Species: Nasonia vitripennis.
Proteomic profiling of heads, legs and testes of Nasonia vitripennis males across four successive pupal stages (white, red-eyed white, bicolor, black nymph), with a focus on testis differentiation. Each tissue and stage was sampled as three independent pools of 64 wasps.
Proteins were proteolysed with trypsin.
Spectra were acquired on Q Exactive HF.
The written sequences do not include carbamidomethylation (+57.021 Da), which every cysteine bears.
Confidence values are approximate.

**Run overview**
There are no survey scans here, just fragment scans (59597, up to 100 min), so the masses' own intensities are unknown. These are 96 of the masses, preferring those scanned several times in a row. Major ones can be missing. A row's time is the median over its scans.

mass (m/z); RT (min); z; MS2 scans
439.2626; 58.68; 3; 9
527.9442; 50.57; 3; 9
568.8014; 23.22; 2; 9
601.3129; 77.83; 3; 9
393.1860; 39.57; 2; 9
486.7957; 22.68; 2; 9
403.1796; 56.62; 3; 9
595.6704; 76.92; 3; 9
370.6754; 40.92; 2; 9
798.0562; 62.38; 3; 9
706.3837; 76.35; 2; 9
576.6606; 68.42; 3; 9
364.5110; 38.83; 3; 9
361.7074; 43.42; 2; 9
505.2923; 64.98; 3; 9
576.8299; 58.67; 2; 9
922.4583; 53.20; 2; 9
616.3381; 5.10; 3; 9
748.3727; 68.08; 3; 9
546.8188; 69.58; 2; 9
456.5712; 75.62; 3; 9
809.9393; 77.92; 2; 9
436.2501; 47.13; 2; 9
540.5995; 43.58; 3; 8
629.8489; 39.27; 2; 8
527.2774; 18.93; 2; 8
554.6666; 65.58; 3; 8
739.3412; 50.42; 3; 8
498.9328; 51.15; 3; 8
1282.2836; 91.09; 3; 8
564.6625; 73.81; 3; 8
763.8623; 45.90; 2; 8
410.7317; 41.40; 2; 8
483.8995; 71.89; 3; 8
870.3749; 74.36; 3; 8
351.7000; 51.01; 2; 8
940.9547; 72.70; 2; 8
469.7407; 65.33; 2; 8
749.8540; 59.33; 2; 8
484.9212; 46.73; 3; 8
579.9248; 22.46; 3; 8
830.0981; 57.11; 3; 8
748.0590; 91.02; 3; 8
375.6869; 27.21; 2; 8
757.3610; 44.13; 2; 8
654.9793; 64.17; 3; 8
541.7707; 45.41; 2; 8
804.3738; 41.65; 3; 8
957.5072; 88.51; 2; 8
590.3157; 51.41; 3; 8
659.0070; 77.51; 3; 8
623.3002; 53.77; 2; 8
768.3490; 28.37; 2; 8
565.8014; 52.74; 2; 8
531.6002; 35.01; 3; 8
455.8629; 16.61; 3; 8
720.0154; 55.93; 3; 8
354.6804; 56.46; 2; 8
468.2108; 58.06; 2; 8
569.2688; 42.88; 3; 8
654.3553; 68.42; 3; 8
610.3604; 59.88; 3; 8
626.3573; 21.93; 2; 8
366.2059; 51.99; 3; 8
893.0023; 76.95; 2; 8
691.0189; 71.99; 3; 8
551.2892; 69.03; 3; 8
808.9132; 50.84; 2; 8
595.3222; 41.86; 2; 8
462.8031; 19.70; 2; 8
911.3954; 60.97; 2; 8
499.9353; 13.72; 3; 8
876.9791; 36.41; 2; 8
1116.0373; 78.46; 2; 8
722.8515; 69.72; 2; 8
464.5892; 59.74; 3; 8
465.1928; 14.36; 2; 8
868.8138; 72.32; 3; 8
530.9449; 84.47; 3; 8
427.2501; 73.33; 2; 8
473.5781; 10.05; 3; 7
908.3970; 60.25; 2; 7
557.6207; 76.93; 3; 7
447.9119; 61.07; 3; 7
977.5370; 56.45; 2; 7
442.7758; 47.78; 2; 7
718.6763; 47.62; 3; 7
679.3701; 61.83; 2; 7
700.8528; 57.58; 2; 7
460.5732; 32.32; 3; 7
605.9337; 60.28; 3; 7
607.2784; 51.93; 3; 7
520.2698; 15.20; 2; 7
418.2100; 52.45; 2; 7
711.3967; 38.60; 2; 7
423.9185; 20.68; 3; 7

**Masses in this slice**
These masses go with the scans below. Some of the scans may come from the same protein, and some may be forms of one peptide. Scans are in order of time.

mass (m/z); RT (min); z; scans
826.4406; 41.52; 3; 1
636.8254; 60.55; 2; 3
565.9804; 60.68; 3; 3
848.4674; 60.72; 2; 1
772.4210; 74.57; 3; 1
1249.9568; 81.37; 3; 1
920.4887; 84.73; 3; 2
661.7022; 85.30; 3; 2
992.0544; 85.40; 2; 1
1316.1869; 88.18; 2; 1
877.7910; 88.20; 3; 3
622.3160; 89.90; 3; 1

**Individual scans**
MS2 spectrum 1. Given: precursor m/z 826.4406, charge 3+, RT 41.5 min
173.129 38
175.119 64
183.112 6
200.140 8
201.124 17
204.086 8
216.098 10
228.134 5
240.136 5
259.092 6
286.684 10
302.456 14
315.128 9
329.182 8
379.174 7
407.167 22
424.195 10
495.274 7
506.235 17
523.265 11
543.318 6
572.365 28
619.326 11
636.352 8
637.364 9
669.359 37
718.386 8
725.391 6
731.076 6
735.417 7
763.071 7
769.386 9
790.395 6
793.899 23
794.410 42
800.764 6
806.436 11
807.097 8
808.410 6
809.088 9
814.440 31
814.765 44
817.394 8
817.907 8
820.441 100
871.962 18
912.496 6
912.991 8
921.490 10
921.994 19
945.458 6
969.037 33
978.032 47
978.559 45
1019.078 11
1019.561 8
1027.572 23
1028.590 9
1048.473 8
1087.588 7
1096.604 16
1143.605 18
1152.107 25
First choice: QSAHVIVMAATNRPNSIDGALRR
How sure: 90%
Protein: vesicle-fusing ATPase (A0A7M7G6V3)
Assigned peaks: 175.119 y1, 572.365 y5, 286.684 y5 2+, 806.436 y15 2+, 871.962 y16 2+, 921.490 y17 2+, 978.032 y18 2+, 1027.572 y19 2+, 216.098 b2, 424.195 b4, 523.265 b5, 636.352 b6, 735.417 b7, 1152.107 b22 2+, 912.496 y17-H2O 2+, 912.991 y17-NH3 2+, 969.037 y18-H2O 2+, 1087.588 y20-NH3 2+, 407.167 b4-NH3, 204.086 b4-NH3 2+, 506.235 b5-NH3, 619.326 b6-NH3, 718.386 b7-NH3, 1143.605 b22-NH3 2+, 820.441 p-H2O 3+, 173.129 internal-SI-CO, 183.112 internal-SI-H2O, 201.124 internal-SI, 921.994 y17 2+ isotope

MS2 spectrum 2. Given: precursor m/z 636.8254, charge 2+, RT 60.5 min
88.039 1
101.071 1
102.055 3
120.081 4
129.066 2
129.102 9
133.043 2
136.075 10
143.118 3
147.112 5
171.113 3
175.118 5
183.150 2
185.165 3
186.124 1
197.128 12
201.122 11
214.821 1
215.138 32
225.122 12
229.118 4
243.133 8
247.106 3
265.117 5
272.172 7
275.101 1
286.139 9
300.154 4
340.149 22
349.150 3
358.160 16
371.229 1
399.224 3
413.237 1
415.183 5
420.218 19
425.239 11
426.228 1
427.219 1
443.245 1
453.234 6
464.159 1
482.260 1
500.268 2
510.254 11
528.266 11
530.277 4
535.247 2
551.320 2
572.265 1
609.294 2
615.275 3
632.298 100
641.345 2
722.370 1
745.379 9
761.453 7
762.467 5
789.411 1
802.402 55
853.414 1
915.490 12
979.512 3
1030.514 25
First choice: EIDIGIPDSTGR
How sure: 99%
Protein: vesicle-fusing ATPase (A0A7M7G6V3)
Assigned peaks: 175.118 y1, 420.218 y4, 535.247 y5, 632.298 y6, 745.379 y7, 802.402 y8, 915.490 y9, 1030.514 y10, 243.133 b2, 358.160 b3, 528.266 b5, 641.345 b6, 615.275 y6-NH3, 225.122 b2-H2O, 340.149 b3-H2O, 453.234 b4-H2O, 510.254 b5-H2O, 102.055 a1, 215.138 a2, 500.268 a5, 143.118 internal-IG-CO, 171.113 internal-IG, 201.122 internal-ID-CO, 229.118 internal-ID, 286.139 internal-DIG, 399.224 internal-IDIG, 88.039 immonium D

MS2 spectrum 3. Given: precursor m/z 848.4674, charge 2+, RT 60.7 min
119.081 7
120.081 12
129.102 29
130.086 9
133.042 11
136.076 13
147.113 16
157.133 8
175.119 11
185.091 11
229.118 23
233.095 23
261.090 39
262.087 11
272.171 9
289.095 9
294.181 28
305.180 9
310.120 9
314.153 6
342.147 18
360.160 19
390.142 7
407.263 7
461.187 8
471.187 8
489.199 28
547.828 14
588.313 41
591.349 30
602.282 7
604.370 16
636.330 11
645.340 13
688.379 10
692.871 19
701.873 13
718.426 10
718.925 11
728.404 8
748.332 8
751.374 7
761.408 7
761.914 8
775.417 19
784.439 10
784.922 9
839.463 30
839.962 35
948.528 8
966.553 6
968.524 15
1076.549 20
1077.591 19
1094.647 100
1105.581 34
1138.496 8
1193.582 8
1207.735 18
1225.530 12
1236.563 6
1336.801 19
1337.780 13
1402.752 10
First choice: EMVELPLRHPSLFK
How sure: 99%
Protein: vesicle-fusing ATPase (A0A7M7G6V3)
Assigned peaks: 147.113 y1, 294.181 y2, 407.263 y3, 591.349 y5, 728.404 y6, 1094.647 y9, 547.828 y9 2+, 1207.735 y10, 604.370 y10 2+, 718.426 y12 2+, 261.090 b2, 360.160 b3, 489.199 b4, 602.282 b5, 968.524 b8, 1105.581 b9, 645.340 b11 2+, 1402.752 b12, 701.873 b12 2+, 775.417 b13 2+, 129.102 y1-H2O, 130.086 y1-NH3, 342.147 b3-H2O, 471.187 b4-H2O, 636.330 b11-H2O 2+, 692.871 b12-H2O 2+, 233.095 a2, 1077.591 a9, 839.463 p-H2O 2+, 839.962 p-NH3 2+, 185.091 internal-PS, 229.118 internal-VE, 120.081 immonium F, 718.925 y12 2+ isotope

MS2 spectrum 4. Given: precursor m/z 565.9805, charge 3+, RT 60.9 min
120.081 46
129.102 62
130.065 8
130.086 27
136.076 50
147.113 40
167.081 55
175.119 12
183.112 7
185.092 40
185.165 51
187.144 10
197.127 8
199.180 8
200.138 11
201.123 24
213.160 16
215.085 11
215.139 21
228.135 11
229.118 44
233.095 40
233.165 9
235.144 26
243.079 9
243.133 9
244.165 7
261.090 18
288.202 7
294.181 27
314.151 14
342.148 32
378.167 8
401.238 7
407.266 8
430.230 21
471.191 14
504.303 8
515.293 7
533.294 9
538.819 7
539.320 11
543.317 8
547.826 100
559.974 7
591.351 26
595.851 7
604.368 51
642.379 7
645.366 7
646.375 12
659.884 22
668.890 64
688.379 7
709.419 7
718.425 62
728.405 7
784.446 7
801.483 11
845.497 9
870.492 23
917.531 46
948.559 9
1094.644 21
Same neutral mass as scan 3, at another charge and at about the same time. Shared peaks include that scan's y2, y3, y5, y6, y9, y9 2+, y10 2+ and y12 2+.
First choice: EMVELPLRHPSLFK
How sure: 99%
Protein: vesicle-fusing ATPase (A0A7M7G6V3)
Assigned peaks: 147.113 y1, 294.181 y2, 407.266 y3, 591.351 y5, 728.405 y6, 1094.644 y9, 547.826 y9 2+, 604.368 y10 2+, 668.890 y11 2+, 718.425 y12 2+, 261.090 b2, 129.102 y1-H2O, 130.086 y1-NH3, 538.819 y9-H2O 2+, 595.851 y10-NH3 2+, 659.884 y11-H2O 2+, 709.419 y12-H2O 2+, 243.079 b2-H2O, 342.148 b3-H2O, 471.191 b4-H2O, 233.095 a2, 559.974 p-H2O 3+, 167.081 internal-PS-H2O, 183.112 internal-SL-H2O, 185.092 internal-PS, 201.123 internal-SL, 215.139 internal-EL-CO, 229.118 internal-VE, 243.133 internal-EL, 504.303 internal-PLRH, 120.081 immonium F

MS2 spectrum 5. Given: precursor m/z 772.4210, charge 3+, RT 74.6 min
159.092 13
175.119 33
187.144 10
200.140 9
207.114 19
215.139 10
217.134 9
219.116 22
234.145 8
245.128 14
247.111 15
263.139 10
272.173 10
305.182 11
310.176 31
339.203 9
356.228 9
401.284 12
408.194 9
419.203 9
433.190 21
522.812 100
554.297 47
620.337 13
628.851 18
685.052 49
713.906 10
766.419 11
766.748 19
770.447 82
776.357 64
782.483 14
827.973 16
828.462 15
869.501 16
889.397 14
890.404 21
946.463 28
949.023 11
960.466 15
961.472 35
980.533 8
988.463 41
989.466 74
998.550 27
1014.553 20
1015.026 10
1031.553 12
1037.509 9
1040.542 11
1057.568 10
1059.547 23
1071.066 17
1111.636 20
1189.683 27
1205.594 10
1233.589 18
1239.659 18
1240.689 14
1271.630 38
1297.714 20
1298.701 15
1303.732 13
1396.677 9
First choice: FDREIDIGIPDSTGRLEILR
How sure: 90%
Protein: vesicle-fusing ATPase (A0A7M7G6V3)
Assigned peaks: 175.119 y1, 401.284 y3, 522.812 y9 2+, 628.851 y11 2+, 713.906 y13 2+, 770.447 y14 2+, 949.023 y17 2+, 685.052 y18 3+, 419.203 b3, 776.357 b6, 946.463 b8, 1059.547 b9, 1271.630 b11, 1071.066 b19 2+, 782.483 y6-NH3, 1239.659 y11-NH3, 620.337 y11-NH3 2+, 1031.553 a9, 766.419 p-H2O 3+, 766.748 p-NH3 3+
Likely also present: M(ox)VWIESPTNPLLK (2+, m/z 772.41): 247.111 b2, 433.190 b3, 998.550 y9, 1111.636 y10, 1297.714 y11

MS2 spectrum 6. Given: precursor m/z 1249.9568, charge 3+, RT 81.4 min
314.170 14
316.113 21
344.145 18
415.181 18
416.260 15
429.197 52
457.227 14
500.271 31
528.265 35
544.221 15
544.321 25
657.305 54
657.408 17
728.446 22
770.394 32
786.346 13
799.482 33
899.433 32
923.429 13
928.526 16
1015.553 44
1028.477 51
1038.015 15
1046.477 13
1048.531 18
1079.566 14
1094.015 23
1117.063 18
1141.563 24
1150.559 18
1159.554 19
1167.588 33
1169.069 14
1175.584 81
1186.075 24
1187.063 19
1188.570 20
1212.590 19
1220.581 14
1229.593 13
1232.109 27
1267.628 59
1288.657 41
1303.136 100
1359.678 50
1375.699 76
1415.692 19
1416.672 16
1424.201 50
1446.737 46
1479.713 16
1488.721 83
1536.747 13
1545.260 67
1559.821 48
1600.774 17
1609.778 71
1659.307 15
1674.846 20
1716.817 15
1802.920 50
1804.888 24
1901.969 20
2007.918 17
First choice: LAEDVELEEIAAETHGHVGADLASLCSEAALQQIR selected as M+2
How sure: 99%
Protein: vesicle-fusing ATPase (A0A7M7G6V3)
Assigned peaks: 416.260 y3, 544.321 y4, 657.408 y5, 728.446 y6, 799.482 y7, 928.526 y8, 1015.553 y9, 1175.584 y10, 1288.657 y11, 1375.699 y12, 1446.737 y13, 1559.821 y14, 1674.846 y15, 1802.920 y17, 1901.969 y18, 1048.531 y20 2+, 1117.063 y21 2+, 1167.588 y22 2+, 1232.109 y23 2+, 1267.628 y24 2+, 1303.136 y25 2+, 1359.678 y26 2+, 1424.201 y27 2+, 1488.721 y28 2+, 1545.260 y29 2+, 1609.778 y30 2+, 1659.307 y31 2+, 1716.817 y32 2+, 314.170 b3, 429.197 b4, 528.265 b5, 657.305 b6, 770.394 b7, 899.433 b8, 1028.477 b9, 1141.563 b10, 1212.590 b11, 1094.015 b21 2+, 1150.559 b22 2+, 1186.075 b23 2+, 1229.593 b24 2+, 1415.692 y27-NH3 2+, 1479.713 y28-H2O 2+, 1536.747 y29-NH3 2+, 1600.774 y30-H2O 2+, 1220.581 b24-H2O 2+, 500.271 a5, 316.113 internal-AED, 344.145 internal-EDV, 415.181 internal-AEDV, 457.227 internal-DVEL

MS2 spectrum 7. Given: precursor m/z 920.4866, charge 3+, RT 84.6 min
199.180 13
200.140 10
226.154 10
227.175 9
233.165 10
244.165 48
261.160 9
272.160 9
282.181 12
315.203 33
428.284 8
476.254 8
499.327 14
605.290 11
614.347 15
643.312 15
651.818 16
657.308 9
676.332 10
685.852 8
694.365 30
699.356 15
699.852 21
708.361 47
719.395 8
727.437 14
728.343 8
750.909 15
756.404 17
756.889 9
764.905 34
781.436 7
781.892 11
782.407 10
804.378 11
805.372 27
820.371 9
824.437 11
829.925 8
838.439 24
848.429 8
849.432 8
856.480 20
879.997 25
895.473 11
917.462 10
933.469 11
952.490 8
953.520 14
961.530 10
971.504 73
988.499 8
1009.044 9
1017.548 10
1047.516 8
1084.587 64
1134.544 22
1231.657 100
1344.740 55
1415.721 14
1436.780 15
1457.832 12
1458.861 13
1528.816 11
First choice: KAFEEAEKNSPAIIFIDELDAIAPK
How sure: 99%
Protein: vesicle-fusing ATPase (A0A7M7G6V3)
Assigned peaks: 244.165 y2, 315.203 y3, 428.284 y4, 499.327 y5, 614.347 y6, 727.437 y7, 856.480 y8, 971.504 y9, 1084.587 y10, 1231.657 y11, 1344.740 y12, 1457.832 y13, 200.140 b2, 476.254 b4, 605.290 b5, 676.332 b6, 805.372 b7, 933.469 b8, 1047.516 b9, 1134.544 b10, 651.818 b12 2+, 1415.721 b13, 708.361 b13 2+, 1528.816 b14, 764.905 b14 2+, 838.439 b15 2+, 952.490 b17 2+, 226.154 y2-H2O, 643.312 b12-NH3 2+, 699.356 b13-H2O 2+, 699.852 b13-NH3 2+, 829.925 b15-NH3 2+, 199.180 internal-II-CO, 227.175 internal-II, 233.165 internal-IF-CO, 261.160 internal-IF, 282.181 internal-PAI

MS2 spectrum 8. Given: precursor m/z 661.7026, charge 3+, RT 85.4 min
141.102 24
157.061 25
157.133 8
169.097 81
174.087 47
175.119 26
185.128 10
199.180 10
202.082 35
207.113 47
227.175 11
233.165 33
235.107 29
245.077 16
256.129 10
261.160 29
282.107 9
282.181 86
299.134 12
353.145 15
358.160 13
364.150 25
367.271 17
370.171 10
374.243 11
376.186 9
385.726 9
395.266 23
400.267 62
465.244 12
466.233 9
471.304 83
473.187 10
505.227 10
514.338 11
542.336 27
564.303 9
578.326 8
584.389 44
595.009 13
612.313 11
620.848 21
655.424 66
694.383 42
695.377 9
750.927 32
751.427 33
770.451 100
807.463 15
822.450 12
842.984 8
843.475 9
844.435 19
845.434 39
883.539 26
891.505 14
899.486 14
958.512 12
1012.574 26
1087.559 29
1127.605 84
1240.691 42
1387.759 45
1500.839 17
First choice: NSPAIIFIDELDAIAPKR
How sure: 99%
Protein: vesicle-fusing ATPase (A0A7M7G6V3)
Assigned peaks: 175.119 y1, 400.267 y3, 471.304 y4, 584.389 y5, 655.424 y6, 770.451 y7, 385.726 y7 2+, 883.539 y8, 1012.574 y9, 1127.605 y10, 564.303 y10 2+, 1240.691 y11, 620.848 y11 2+, 1387.759 y12, 694.383 y12 2+, 1500.839 y13, 750.927 y13 2+, 807.463 y14 2+, 842.984 y15 2+, 891.505 y16 2+, 202.082 b2, 299.134 b3, 370.171 b4, 282.107 b3-NH3, 353.145 b4-NH3, 465.244 b5-H2O, 466.233 b5-NH3, 578.326 b6-H2O, 174.087 a2, 141.102 internal-PA-CO, 157.133 internal-AI-CO, 169.097 internal-PA, 185.128 internal-AI, 199.180 internal-II-CO, 227.175 internal-II, 233.165 internal-IF-CO, 245.077 internal-DE, 256.129 internal-SPA, 261.160 internal-IF, 282.181 internal-PAI, 358.160 internal-IDE, 374.243 internal-IIF, 376.186 internal-FID, 395.266 internal-PAII, 473.187 internal-DELD, 505.227 internal-FIDE, 542.336 internal-PAIIF, 751.427 y13 2+ isotope

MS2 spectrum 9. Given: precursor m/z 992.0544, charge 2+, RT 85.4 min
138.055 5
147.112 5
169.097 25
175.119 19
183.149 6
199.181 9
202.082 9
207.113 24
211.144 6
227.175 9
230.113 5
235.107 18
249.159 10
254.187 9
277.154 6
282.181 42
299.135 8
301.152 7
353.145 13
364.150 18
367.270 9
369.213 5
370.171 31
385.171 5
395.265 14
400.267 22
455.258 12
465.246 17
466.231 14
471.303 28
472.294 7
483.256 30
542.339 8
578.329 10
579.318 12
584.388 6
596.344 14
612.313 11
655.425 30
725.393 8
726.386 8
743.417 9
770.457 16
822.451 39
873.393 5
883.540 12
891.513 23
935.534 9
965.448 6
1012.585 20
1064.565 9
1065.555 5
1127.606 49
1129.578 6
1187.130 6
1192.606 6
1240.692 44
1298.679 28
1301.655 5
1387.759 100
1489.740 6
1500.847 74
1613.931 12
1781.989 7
Same neutral mass as scan 8, at another charge and at about the same time. Recurring here: scan 8's y7, y8, y9, y10, y11, y12, y13 and y16 2+.
First choice: NSPAIIFIDELDAIAPKR
How sure: 99%
Protein: vesicle-fusing ATPase (A0A7M7G6V3)
Assigned peaks: 175.119 y1, 400.267 y3, 471.303 y4, 584.388 y5, 655.425 y6, 770.457 y7, 883.540 y8, 1012.585 y9, 1127.606 y10, 1240.692 y11, 1387.759 y12, 1500.847 y13, 1613.931 y14, 891.513 y16 2+, 202.082 b2, 299.135 b3, 370.171 b4, 483.256 b5, 596.344 b6, 743.417 b7, 353.145 b4-NH3, 465.246 b5-H2O, 466.231 b5-NH3, 578.329 b6-H2O, 579.318 b6-NH3, 725.393 b7-H2O, 726.386 b7-NH3, 169.097 internal-PA, 199.181 internal-II-CO, 227.175 internal-II, 282.181 internal-PAI, 369.213 internal-SPAI, 395.265 internal-PAII

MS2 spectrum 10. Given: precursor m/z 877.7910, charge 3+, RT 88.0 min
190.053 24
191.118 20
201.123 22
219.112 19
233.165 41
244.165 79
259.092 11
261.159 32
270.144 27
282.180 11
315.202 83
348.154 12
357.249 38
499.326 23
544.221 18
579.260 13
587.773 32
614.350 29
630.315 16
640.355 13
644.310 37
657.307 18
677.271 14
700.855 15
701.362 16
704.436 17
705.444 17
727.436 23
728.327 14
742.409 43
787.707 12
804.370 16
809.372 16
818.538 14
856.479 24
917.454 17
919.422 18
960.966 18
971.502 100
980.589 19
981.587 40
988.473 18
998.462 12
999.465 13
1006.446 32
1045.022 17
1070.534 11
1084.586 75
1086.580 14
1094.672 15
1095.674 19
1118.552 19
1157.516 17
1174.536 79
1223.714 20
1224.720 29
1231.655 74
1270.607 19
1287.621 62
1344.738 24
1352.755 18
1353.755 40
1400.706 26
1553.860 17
Relative to scan 7, the neutral mass is about 128.09 Da lighter. The peaks in common include that scan's y5, y6, y7, y8, y9, y10, y11 and y12. Shifted by that mass, divided by the ion's charge: scan 7's b7 to 677.271 (b6 here), b9 to 919.422 (b8 here), b10 to 1006.446 (b9 here), b12 2+ to 587.773 (b11 2+ here), b13 to 1287.621 (b12 here).
First choice: AFEEAEKNSPAIIFIDELDAIAPK
How sure: 99%
Protein: vesicle-fusing ATPase (A0A7M7G6V3)
Assigned peaks: 244.165 y2, 315.202 y3, 499.326 y5, 614.350 y6, 727.436 y7, 856.479 y8, 971.502 y9, 1084.586 y10, 1231.655 y11, 1344.738 y12, 219.112 b2, 348.154 b3, 677.271 b6, 919.422 b8, 1006.446 b9, 1174.536 b11, 587.773 b11 2+, 1287.621 b12, 644.310 b12 2+, 1400.706 b13, 700.855 b13 2+, 1157.516 b11-NH3, 579.260 b11-NH3 2+, 191.118 a2, 233.165 internal-IF-CO, 259.092 internal-EE, 261.159 internal-IF, 282.180 internal-PAI, 701.362 b13 2+ isotope

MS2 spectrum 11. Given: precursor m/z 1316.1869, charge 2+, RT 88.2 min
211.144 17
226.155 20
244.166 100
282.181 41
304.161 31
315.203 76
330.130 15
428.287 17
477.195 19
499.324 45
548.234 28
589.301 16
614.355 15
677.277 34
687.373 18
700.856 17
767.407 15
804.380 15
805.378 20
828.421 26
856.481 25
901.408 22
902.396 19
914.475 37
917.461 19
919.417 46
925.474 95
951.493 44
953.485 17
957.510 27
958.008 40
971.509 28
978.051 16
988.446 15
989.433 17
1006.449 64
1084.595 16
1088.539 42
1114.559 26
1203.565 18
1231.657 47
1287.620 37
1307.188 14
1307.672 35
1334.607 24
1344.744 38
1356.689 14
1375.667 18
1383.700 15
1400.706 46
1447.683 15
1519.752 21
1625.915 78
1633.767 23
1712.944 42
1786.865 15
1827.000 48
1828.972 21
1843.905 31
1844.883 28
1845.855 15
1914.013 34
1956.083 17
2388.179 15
Same neutral mass as scan 10, in a different charge state and at about the same time. Shared peaks include scan 10's y3, y5, y6, y8, y9, y10, y11 and y12.
First choice: AFEEAEKNSPAIIFIDELDAIAPK
How sure: 99%
Protein: vesicle-fusing ATPase (A0A7M7G6V3)
Assigned peaks: 244.166 y2, 315.203 y3, 428.287 y4, 499.324 y5, 614.355 y6, 856.481 y8, 971.509 y9, 1084.595 y10, 1231.657 y11, 1344.744 y12, 1625.915 y15, 1712.944 y16, 1827.000 y17, 978.051 y18 2+, 477.195 b4, 548.234 b5, 677.277 b6, 805.378 b7, 919.417 b8, 1006.449 b9, 1287.620 b12, 1400.706 b13, 700.856 b13 2+, 2388.179 b22, 226.155 y2-H2O, 953.485 y9-H2O, 901.408 b8-H2O, 902.396 b8-NH3, 988.446 b9-H2O, 989.433 b9-NH3, 1307.188 p-H2O 2+, 1307.672 p-NH3 2+, 282.181 internal-PAI, 330.130 internal-EEA

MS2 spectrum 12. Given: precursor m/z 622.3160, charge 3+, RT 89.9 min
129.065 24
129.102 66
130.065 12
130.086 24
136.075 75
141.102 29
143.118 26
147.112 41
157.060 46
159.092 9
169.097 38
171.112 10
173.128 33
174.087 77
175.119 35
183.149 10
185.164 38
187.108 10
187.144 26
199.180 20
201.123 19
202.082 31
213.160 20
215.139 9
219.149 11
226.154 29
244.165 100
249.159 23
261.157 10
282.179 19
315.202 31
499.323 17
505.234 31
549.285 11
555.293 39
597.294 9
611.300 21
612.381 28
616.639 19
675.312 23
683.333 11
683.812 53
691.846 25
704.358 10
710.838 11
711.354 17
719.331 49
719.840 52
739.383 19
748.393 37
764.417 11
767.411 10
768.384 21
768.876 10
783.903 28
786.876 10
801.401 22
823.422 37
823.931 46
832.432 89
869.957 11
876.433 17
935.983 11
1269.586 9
Relative to scan 8, this peptide measures about 118.16 Da lighter. The peaks in common include scan 8's b2. Moved by the same mass, divided by the ion's charge: that scan's y13 2+ to 691.846 (y12 2+ here), y14 2+ to 748.393 (y13 2+ here), y15 2+ to 783.903 (y14 2+ here), y16 2+ to 832.432 (y15 2+ here).
First choice: NSPAIIFIDELDAIAPK plus a calcium ion in place of two protons (+37.947 Da), site not determined
How sure: 90%
Protein: vesicle-fusing ATPase (A0A7M7G6V3)
Assigned peaks: 147.112 y1, 244.165 y2, 315.202 y3, 499.323 y5, 691.846 y12 2+, 748.393 y13 2+, 783.903 y14 2+, 832.432 y15 2+, 555.293 y15 3+, 202.082 b2, 129.102 y1-H2O, 130.086 y1-NH3, 226.154 y2-H2O, 683.333 y12-NH3 2+, 739.383 y13-H2O 2+, 823.422 y15-H2O 2+, 174.087 a2, 616.639 p-NH3 3+, 282.179 internal-PAI, 823.931 y15-H2O 2+ isotope

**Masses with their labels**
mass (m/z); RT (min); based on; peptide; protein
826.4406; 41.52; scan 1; QSAHVIVMAATNRPNSIDGALRR; vesicle-fusing ATPase (A0A7M7G6V3)
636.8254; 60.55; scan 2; EIDIGIPDSTGR; vesicle-fusing ATPase (A0A7M7G6V3)
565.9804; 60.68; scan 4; EMVELPLRHPSLFK; vesicle-fusing ATPase (A0A7M7G6V3)
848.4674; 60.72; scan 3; EMVELPLRHPSLFK; vesicle-fusing ATPase (A0A7M7G6V3)
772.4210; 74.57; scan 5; FDREIDIGIPDSTGRLEILR; vesicle-fusing ATPase (A0A7M7G6V3)
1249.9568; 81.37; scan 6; LAEDVELEEIAAETHGHVGADLASLCSEAALQQIR selected as M+2; vesicle-fusing ATPase (A0A7M7G6V3)
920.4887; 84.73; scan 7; KAFEEAEKNSPAIIFIDELDAIAPK; vesicle-fusing ATPase (A0A7M7G6V3)
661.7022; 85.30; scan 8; NSPAIIFIDELDAIAPKR; vesicle-fusing ATPase (A0A7M7G6V3)
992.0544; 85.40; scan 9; NSPAIIFIDELDAIAPKR; vesicle-fusing ATPase (A0A7M7G6V3)
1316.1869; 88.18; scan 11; AFEEAEKNSPAIIFIDELDAIAPK; vesicle-fusing ATPase (A0A7M7G6V3)
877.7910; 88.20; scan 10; AFEEAEKNSPAIIFIDELDAIAPK; vesicle-fusing ATPase (A0A7M7G6V3)
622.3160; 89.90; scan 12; NSPAIIFIDELDAIAPK plus a calcium ion in place of two protons (+37.947 Da), site not determined; vesicle-fusing ATPase (A0A7M7G6V3)

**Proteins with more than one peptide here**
- Scans 1, 2, 3, 4, 5, 6, 7, 8, 9, 10, 11 and 12: 9 peptides of vesicle-fusing ATPase (A0A7M7G6V3). These scans cover residues 216-229, 286-311, 335-357, 361-380 and 388-422 of its 801 residues.